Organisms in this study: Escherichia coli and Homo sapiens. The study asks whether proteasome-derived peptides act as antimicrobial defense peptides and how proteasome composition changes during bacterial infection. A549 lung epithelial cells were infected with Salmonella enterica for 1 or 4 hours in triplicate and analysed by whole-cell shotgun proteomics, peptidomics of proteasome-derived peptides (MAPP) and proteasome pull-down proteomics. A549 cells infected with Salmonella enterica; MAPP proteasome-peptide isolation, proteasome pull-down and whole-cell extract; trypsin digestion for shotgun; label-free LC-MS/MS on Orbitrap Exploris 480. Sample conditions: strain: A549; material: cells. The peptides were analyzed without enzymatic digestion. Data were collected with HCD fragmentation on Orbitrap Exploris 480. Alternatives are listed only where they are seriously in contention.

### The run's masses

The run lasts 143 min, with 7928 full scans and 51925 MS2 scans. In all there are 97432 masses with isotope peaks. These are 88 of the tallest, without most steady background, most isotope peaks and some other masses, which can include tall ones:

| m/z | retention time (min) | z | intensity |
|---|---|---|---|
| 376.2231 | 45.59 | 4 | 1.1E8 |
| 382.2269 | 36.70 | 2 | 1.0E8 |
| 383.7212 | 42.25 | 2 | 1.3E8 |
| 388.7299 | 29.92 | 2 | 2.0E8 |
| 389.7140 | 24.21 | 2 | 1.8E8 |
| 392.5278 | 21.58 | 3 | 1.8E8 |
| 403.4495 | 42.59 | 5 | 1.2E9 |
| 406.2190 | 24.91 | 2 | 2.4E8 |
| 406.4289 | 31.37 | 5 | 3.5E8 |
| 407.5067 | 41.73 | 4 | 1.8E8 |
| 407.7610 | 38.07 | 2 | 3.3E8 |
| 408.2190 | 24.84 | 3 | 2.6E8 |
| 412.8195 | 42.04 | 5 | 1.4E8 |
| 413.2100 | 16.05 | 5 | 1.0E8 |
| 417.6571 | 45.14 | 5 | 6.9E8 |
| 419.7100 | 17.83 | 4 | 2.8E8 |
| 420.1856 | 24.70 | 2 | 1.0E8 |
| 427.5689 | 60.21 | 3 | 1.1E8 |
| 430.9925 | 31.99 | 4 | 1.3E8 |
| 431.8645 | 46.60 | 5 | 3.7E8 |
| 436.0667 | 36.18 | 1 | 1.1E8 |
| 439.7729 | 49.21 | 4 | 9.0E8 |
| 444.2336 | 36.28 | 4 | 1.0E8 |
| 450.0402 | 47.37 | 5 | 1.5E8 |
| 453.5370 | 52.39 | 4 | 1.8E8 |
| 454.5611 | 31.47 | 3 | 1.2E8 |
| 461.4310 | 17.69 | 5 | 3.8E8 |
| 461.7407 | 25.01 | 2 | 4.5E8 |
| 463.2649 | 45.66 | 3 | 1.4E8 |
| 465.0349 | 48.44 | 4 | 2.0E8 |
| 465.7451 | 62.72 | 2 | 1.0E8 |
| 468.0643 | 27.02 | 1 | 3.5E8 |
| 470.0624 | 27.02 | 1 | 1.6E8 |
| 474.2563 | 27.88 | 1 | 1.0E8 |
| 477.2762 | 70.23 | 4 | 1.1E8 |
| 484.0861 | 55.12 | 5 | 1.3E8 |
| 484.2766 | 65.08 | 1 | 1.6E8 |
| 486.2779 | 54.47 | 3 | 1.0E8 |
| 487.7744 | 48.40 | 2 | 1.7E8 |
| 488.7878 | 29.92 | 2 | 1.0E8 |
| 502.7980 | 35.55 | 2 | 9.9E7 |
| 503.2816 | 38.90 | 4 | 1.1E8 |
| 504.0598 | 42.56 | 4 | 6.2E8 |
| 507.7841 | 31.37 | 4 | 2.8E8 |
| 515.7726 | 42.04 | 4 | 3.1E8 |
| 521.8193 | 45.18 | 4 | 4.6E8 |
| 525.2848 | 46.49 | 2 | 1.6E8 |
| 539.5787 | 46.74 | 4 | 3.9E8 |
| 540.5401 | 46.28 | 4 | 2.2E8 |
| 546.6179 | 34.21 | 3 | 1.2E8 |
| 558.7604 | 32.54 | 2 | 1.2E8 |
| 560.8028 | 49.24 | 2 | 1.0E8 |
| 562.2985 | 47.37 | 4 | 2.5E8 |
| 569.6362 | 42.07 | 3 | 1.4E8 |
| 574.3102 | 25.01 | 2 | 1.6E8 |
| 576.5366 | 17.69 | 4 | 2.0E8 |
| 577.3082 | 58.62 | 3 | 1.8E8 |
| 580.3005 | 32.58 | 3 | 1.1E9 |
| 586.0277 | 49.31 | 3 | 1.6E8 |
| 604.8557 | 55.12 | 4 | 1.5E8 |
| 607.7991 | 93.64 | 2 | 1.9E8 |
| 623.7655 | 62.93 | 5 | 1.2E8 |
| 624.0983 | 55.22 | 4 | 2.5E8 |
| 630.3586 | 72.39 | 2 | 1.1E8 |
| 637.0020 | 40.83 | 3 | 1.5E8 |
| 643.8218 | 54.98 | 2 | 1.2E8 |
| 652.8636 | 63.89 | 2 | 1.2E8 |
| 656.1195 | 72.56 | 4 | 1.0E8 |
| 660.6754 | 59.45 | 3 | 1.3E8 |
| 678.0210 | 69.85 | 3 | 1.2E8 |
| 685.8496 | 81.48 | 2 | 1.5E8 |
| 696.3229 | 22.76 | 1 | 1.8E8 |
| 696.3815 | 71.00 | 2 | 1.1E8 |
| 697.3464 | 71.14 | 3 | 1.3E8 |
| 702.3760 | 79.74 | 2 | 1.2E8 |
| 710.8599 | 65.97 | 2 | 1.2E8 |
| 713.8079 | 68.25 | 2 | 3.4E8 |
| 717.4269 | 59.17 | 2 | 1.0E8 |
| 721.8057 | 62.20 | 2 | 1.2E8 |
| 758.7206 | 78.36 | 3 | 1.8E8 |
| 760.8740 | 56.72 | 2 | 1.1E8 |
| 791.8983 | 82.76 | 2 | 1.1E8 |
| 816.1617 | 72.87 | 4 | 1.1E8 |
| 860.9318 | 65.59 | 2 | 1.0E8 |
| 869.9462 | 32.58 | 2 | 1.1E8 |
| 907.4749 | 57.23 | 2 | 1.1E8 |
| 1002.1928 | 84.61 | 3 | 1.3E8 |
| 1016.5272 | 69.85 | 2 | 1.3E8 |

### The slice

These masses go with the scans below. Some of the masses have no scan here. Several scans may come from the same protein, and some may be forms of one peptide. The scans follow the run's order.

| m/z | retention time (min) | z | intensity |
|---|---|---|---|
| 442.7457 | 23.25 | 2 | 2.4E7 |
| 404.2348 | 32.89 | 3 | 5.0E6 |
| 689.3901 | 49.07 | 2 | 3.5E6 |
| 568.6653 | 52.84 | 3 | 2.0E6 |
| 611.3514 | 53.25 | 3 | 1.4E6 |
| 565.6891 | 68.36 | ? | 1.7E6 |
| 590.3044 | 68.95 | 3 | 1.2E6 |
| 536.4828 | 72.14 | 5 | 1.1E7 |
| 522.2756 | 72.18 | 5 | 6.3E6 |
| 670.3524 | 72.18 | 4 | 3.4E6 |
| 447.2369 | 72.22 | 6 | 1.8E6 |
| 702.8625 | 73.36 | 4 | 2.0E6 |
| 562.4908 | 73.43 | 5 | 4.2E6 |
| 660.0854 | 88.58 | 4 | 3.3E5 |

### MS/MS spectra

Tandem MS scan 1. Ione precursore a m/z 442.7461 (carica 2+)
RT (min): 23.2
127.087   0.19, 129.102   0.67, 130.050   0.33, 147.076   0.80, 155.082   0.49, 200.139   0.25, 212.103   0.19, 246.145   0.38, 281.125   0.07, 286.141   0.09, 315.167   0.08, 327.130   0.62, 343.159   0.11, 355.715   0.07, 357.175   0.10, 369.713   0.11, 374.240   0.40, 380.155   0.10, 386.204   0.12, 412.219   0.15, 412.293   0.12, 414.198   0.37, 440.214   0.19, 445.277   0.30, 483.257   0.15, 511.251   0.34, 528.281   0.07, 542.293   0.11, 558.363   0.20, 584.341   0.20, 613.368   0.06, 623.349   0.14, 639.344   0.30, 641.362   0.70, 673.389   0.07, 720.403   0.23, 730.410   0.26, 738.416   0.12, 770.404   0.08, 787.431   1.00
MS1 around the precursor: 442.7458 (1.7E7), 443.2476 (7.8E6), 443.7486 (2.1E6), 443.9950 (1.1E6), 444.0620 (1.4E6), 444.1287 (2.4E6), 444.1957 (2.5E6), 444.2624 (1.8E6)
Peak identities: a2 = 127.087, y1-NH3 = 130.050, y1 = 147.076, b2 = 155.082, int(AK) = 200.139, b3 = 212.103, y2 = 246.145, int(GDL) = 286.141, b4 = 327.130, int(GGDL) = 343.159, int(GDLA) = 357.175, b8^2 = 369.713, y3 = 374.240, a5 = 412.219, int(LAKV) = 412.293, b5 = 440.214, y4 = 445.277, a6 = 483.257, b6 = 511.251, y5 = 558.363, b7 = 639.344, y6 = 673.389, b8-H2O = 720.403, y7 = 730.410, b8 = 738.416, y8-NH3 = 770.404, y8 = 787.431
Possible sequences:
- PGGDLAKVQ [very high, 99%]

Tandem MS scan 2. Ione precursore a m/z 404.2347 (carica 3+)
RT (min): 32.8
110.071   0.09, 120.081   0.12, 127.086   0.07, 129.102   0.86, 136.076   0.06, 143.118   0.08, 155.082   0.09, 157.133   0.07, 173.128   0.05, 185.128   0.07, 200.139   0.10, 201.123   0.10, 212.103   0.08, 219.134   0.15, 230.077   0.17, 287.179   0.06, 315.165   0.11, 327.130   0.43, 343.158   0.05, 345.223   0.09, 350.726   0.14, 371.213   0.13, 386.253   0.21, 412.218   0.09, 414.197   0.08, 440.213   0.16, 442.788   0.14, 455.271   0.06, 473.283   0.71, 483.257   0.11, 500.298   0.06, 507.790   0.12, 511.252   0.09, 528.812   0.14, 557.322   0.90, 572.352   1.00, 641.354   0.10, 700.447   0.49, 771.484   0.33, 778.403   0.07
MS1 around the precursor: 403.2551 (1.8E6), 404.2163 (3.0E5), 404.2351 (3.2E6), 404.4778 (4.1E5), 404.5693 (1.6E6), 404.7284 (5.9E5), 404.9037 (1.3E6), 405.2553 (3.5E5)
Against scan 1, the neutral mass is about 326.20 Da heavier. The peaks in common include that scan's b2, b3, b4, b5 and b6. Shifted by that mass: that scan's y1 to 473.283 (y4 here), y2 to 572.352 (y5 here), y3 to 700.447 (y6 here), y4 to 771.484 (y7 here).
Peak identities: a2 = 127.086, b2 = 155.082, int(LA-CO) = 157.133, int(LA) = 185.128, int(AK) = 200.139, b3 = 212.103, int(GGD) = 230.077, b4 = 327.130, int(GGDL) = 343.158, y3 = 345.223, y6^2 = 350.726, a5 = 412.218, b5 = 440.213, y8^2 = 442.788, y4-H2O = 455.271, y4 = 473.283, a6 = 483.257, y9^2 = 500.298, b6 = 511.252, y10^2 = 528.812, y11^2 = 557.322, y5 = 572.352, y6 = 700.447, y7 = 771.484
Possible sequences:
- PGGDLAKVQRAV [very high, 99%]

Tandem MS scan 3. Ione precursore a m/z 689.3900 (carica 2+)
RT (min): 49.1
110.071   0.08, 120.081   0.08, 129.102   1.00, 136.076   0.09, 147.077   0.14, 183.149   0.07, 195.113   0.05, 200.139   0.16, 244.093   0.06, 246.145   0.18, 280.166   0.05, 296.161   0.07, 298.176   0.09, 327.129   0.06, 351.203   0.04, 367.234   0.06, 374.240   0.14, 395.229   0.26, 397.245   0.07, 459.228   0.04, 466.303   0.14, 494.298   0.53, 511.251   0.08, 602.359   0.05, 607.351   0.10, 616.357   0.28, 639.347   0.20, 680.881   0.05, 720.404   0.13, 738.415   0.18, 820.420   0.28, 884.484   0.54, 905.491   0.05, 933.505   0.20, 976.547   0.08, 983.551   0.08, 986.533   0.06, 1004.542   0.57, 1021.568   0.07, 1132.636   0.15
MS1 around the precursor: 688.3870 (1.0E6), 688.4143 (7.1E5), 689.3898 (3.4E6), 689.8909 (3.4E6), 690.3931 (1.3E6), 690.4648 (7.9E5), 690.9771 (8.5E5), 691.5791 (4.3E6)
Against scan 1, this peptide measures about 493.29 Da heavier. Shared peaks include that scan's y1, y2 and y3. Shifted by that mass, divided by the ion's charge: scan 1's b4 to 820.420 (b9 here), b5 to 933.505 (b10 here), b6 to 1004.542 (b11 here), b7 to 1132.636 (b12 here), b8^2 to 616.357 (b13^2 here).
Peak identities: y1 = 147.077, b2 = 195.113, int(AK) = 200.139, y2 = 246.145, int(PTV-H2O) = 280.166, b3 = 296.161, int(PTV) = 298.176, int(PGGD) = 327.129, a4 = 367.234, y3 = 374.240, b4 = 395.229, int(PTVV) = 397.245, a5 = 466.303, b5 = 494.298, int(PGGDLA) = 511.251, b13-H2O^2 = 607.351, b13^2 = 616.357, parent-NH3^2 = 680.881, b9 = 820.420, y9 = 884.484, b10 = 933.505, a11 = 976.547, y10 = 983.551, b11-H2O = 986.533, b11 = 1004.542, b12 = 1132.636
Possible sequences:
- PPTVVPGGDLAKVQ [very high, 99%]

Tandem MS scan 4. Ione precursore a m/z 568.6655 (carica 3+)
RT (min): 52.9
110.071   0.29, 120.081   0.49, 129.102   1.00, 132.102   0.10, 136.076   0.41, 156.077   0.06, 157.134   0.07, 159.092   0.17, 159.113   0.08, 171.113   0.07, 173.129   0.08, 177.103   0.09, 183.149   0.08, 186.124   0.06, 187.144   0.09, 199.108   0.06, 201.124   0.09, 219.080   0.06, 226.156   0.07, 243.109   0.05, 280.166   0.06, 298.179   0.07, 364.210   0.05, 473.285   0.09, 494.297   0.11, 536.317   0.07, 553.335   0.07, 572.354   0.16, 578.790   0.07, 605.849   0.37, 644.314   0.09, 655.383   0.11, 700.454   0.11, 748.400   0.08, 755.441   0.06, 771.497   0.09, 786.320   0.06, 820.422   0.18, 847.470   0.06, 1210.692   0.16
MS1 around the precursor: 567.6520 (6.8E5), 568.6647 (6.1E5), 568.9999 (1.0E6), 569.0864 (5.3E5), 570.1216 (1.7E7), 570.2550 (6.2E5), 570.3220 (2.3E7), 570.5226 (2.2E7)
Relative to scan 3, the neutral mass is about 326.21 Da heavier. Shared peaks include scan 3's b5 and b9. Shifted by that mass: scan 3's y1 to 473.285 (y4 here), y2 to 572.354 (y5 here), y3 to 700.454 (y6 here), y9 to 1210.692 (y12 here).
Peak identities: y2-H2O = 171.113, b2-H2O = 177.103, int(PTV-H2O) = 280.166, int(PTV) = 298.179, y4 = 473.285, b5 = 494.297, y16^3 = 536.317, y5 = 572.354, y12^2 = 605.849, y13^2 = 655.383, y6 = 700.454, y15^2 = 755.441, b9 = 820.422, y12 = 1210.692
Possible sequences:
- PPTVVPGGDLAKVQRAV [very high, 99%]

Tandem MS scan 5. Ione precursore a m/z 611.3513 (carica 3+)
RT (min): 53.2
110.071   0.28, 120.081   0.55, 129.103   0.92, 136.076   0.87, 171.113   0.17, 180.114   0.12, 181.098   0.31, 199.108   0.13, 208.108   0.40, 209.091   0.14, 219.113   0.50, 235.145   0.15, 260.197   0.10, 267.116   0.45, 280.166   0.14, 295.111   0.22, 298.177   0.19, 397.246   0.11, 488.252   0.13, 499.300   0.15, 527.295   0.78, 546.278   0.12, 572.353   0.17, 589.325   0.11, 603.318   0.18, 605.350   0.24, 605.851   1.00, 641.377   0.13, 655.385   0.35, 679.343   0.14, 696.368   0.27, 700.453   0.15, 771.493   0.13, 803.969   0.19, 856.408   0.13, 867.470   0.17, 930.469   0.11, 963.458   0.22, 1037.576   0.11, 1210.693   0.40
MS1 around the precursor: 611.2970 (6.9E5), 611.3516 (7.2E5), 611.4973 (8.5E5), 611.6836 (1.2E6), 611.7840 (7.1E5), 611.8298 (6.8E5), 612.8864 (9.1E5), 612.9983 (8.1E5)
Against scan 4, the neutral mass is about 128.06 Da heavier. The peaks in common include that scan's y5, y6, y12, y12^2 and y13^2.
Peak identities: y2-H2O = 171.113, b2-H2O = 208.108, b2-NH3 = 209.091, int(PTV-H2O) = 280.166, int(PTV) = 298.177, int(PTVV) = 397.246, y5 = 572.353, parent-H2O^3 = 605.350, y12^2 = 605.851, y13^2 = 655.385, y6 = 700.453, y7 = 771.493, y16^2 = 803.969, b10-H2O = 930.469, y12 = 1210.693
Possible sequences:
- QPPTVVPGGDLAKVQRAV [high, 90%]

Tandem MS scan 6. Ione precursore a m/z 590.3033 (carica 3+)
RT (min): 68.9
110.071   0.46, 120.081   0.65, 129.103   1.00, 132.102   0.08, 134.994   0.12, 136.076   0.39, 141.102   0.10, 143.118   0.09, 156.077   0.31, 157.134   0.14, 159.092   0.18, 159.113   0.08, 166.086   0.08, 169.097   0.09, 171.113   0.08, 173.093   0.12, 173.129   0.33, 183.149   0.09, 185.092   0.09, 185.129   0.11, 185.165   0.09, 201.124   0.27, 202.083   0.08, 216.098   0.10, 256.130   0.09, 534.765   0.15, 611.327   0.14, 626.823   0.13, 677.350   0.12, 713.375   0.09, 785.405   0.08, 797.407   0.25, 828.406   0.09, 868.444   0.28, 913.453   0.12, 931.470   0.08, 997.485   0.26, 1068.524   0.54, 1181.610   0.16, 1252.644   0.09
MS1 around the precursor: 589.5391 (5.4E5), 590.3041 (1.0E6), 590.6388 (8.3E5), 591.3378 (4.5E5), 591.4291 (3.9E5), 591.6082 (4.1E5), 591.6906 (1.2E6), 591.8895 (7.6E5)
Peak identities: H immonium = 110.071, y1 = 156.077, int(AI-CO) = 157.134, W immonium = 159.092, int(TA) = 173.093, a2 = 173.129, int(AI) = 185.129, b2 = 201.124, int(SN) = 202.083, int(NT) = 216.098, y9^2 = 534.765, y5 = 611.327, y11^2 = 626.823, y12^2 = 677.350, y6 = 797.407, y15^2 = 828.406, y7 = 868.444, y8 = 997.485, y9 = 1068.524, y10 = 1181.610, y11 = 1252.644
Possible sequences:
- LSNTTAIAEAWARLDH [very high, 99%]

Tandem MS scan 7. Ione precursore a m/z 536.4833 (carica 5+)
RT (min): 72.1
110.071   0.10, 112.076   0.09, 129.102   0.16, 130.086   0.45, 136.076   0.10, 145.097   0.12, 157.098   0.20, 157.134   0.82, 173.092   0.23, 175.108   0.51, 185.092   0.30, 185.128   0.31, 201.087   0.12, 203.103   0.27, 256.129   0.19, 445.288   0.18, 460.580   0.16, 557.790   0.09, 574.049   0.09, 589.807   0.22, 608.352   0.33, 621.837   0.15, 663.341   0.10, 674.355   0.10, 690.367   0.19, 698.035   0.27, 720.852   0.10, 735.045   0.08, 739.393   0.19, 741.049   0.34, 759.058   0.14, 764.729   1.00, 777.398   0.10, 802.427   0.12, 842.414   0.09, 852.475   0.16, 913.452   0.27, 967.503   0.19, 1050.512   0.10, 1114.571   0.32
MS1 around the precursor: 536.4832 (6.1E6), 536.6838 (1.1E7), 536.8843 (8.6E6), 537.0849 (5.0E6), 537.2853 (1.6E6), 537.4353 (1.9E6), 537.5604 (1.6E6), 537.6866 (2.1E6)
Peak identities: H immonium = 110.071, Y immonium = 136.076, int(TA-CO) = 145.097, int(AI-CO) = 157.134, int(TA) = 173.092, a2 = 175.108, b2-H2O = 185.092, int(AI) = 185.128, int(AE) = 201.087, b2 = 203.103, b3-H2O = 256.129, y4 = 445.288, y11^3 = 460.580, y9^2 = 557.790, y5 = 608.352, y10^2 = 621.837, y16^3 = 674.355, y11^2 = 690.367, y17^3 = 698.035, y6 = 739.393, y18^3 = 741.049, y19^3 = 764.729, y20^3 = 802.427, y7 = 852.475, y8 = 967.503, y9 = 1114.571
Possible sequences:
- TTAIAEAWARLDHKFDLMYAKRA [very high, 99%]

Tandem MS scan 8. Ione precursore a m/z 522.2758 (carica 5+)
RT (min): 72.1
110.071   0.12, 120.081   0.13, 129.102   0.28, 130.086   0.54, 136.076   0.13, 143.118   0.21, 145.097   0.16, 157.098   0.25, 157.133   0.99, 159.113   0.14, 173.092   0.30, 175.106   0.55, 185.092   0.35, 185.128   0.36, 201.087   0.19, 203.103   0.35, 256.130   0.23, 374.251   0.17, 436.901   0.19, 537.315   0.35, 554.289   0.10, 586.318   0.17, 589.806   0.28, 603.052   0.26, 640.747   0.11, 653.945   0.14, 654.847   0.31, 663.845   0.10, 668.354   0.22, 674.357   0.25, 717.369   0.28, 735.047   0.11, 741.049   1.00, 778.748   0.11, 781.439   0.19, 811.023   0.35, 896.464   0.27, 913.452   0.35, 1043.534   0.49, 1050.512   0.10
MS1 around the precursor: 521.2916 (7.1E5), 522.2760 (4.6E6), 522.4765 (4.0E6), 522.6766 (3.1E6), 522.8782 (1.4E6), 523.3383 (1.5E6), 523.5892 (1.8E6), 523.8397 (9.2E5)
Against scan 7, this peptide measures about 71.04 Da lighter. The peaks in common include that scan's b2. Moved by the same mass: scan 7's y4 to 374.251 (y3 here), y5 to 537.315 (y4 here), y6 to 668.354 (y5 here), y7 to 781.439 (y6 here), y8 to 896.464 (y7 here).
Peak identities: H immonium = 110.071, F immonium = 120.081, Y immonium = 136.076, int(TA-CO) = 145.097, int(AI-CO) = 157.133, int(TA) = 173.092, a2 = 175.106, b2-H2O = 185.092, int(AI) = 185.128, int(AE) = 201.087, b2 = 203.103, b3-H2O = 256.130, y3 = 374.251, y10^3 = 436.901, y4 = 537.315, y9^2 = 586.318, y10^2 = 654.847, y5 = 668.354, y16^3 = 674.357, y17^3 = 717.369, y18^3 = 741.049, y19^3 = 778.748, y6 = 781.439, y7 = 896.464, y8 = 1043.534
Possible sequences:
- TTAIAEAWARLDHKFDLMYAKR [very high, 99%]

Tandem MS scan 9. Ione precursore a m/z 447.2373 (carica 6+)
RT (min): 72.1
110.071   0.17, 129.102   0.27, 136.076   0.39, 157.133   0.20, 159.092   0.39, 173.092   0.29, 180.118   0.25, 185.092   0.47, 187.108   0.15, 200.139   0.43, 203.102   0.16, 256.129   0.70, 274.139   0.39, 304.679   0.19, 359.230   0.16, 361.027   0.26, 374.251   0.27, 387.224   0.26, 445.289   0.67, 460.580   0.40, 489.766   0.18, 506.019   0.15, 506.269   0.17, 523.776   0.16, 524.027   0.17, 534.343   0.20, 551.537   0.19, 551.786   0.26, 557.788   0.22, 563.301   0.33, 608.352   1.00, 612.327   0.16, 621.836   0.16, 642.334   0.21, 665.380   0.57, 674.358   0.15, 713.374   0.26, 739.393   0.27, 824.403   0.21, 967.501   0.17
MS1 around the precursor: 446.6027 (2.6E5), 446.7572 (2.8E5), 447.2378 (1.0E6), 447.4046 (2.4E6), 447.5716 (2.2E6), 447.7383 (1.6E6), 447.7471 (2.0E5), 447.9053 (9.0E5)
The same neutral mass as scan 7, at another charge and at about the same time. Shared peaks include scan 7's y4, y5, y6, y8, y9^2, y10^2, y11^3 and y16^3.
Peak identities: H immonium = 110.071, Y immonium = 136.076, W immonium = 159.092, int(TA) = 173.092, b2-H2O = 185.092, int(AK) = 200.139, b2 = 203.102, b3-H2O = 256.129, b3 = 274.139, y5^2 = 304.679, a4 = 359.230, y3 = 374.251, b4 = 387.224, y4 = 445.289, y11^3 = 460.580, y9^2 = 557.788, y5 = 608.352, y15^3 = 612.327, y10^2 = 621.836, y16^3 = 674.358, y6 = 739.393, y8 = 967.501
Possible sequences:
- TTAIAEAWARLDHKFDLMYAKRA [very high, 99%]

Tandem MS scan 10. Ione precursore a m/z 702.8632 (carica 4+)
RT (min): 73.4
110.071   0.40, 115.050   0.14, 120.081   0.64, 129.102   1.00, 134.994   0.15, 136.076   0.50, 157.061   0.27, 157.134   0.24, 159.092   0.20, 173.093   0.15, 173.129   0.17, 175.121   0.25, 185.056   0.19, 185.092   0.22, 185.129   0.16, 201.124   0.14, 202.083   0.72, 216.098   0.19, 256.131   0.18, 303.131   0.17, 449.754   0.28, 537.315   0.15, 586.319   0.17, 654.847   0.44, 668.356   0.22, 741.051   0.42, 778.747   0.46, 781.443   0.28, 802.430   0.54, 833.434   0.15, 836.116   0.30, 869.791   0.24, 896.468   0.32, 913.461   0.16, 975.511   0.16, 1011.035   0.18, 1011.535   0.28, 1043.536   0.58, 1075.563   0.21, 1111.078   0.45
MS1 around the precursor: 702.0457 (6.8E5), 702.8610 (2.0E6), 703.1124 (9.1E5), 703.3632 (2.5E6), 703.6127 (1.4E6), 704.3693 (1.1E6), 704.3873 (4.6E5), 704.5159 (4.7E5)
Compared with scan 8, the neutral mass is about 201.08 Da heavier. Recurring here: scan 8's y5, y6, y7, y8, y9^2, y10^2, y18^3 and y19^3.
Peak identities: H immonium = 110.071, F immonium = 120.081, Y immonium = 136.076, int(AI-CO) = 157.134, W immonium = 159.092, int(TA) = 173.093, y1 = 175.121, b2-NH3 = 185.056, int(AI) = 185.129, b2 = 202.083, int(NT) = 216.098, b3 = 303.131, y4 = 537.315, y9^2 = 586.319, y10^2 = 654.847, y5 = 668.356, y18^3 = 741.051, y19^3 = 778.747, y6 = 781.443, y20^3 = 802.430, y21^3 = 836.116, y22^3 = 869.791, y7 = 896.468, y15^2 = 975.511, y16^2 = 1011.035, y16^2 13C = 1011.535, y8 = 1043.536, y17^2 = 1075.563, y18^2 = 1111.078
Possible sequences:
- SNTTAIAEAWARLDHKFDLMYAKR [very high, 99%]

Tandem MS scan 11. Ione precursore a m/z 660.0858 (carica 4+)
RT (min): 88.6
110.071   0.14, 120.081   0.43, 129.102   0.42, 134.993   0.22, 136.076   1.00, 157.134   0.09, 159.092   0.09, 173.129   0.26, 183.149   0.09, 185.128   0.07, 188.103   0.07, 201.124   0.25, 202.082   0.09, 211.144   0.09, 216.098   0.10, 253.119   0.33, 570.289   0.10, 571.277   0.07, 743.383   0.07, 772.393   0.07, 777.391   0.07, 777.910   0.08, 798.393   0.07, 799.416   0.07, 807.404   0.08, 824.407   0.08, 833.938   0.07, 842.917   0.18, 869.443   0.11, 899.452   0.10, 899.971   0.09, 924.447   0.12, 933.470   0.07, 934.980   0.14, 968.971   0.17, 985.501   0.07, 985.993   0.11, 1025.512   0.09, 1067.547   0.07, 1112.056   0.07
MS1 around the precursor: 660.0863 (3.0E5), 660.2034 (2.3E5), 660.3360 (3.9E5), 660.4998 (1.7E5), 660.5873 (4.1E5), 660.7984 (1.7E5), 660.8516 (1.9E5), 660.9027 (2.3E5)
Peak identities: H immonium = 110.071, F immonium = 120.081, Y immonium = 136.076, int(AI-CO) = 157.134, W immonium = 159.092, a2 = 173.129, int(AI) = 185.128, int(NT-CO) = 188.103, b2 = 201.124, int(SN) = 202.082, int(NT) = 216.098, y2 = 253.119, b6-H2O = 570.289, b6-NH3 = 571.277, y13-H2O^2 = 824.407, y15-H2O^2 = 924.447, y16^2 = 968.971, y17^2 = 1025.512
Possible sequences:
- LSNTTAIAEAWARLDHKFDLMYA [high, 90%]

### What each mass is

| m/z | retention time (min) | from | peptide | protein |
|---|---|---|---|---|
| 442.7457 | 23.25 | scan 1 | PGGDLAKVQ | TUBA1B (or a close relative) |
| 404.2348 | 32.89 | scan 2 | PGGDLAKVQRAV | TUBA1B (or a close relative) |
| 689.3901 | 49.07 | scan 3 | PPTVVPGGDLAKVQ | TUBA1B (or a close relative) |
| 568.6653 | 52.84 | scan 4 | PPTVVPGGDLAKVQRAV | TUBA1B (or a close relative) |
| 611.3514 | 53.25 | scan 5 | QPPTVVPGGDLAKVQRAV | TUBA1B (or a close relative) |
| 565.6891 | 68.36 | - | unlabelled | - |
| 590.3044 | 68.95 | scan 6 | LSNTTAIAEAWARLDH | TUBA1B (or a close relative) |
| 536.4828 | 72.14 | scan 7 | TTAIAEAWARLDHKFDLMYAKRA | TUBA1B (or a close relative) |
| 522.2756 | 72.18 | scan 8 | TTAIAEAWARLDHKFDLMYAKR | TUBA1B (or a close relative) |
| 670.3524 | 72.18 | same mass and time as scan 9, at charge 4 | TTAIAEAWARLDHKFDLMYAKRA | TUBA1B (or a close relative) |
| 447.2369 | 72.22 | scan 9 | TTAIAEAWARLDHKFDLMYAKRA | TUBA1B (or a close relative) |
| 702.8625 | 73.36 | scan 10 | SNTTAIAEAWARLDHKFDLMYAKR | TUBA1B (or a close relative) |
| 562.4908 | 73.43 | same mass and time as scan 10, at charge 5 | SNTTAIAEAWARLDHKFDLMYAKR | TUBA1B (or a close relative) |
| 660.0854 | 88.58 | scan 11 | LSNTTAIAEAWARLDHKFDLMYA | TUBA1B (or a close relative) |

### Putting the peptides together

- Scans 1, 2, 3, 4, 5, 6, 7, 8, 9, 10 and 11: 10 peptides of Tubulin alpha-1B chain (TUBA1B, P68363). These scans cover residues 358-375 and 378-403 of its 451 residues. Each could also come from a close relative.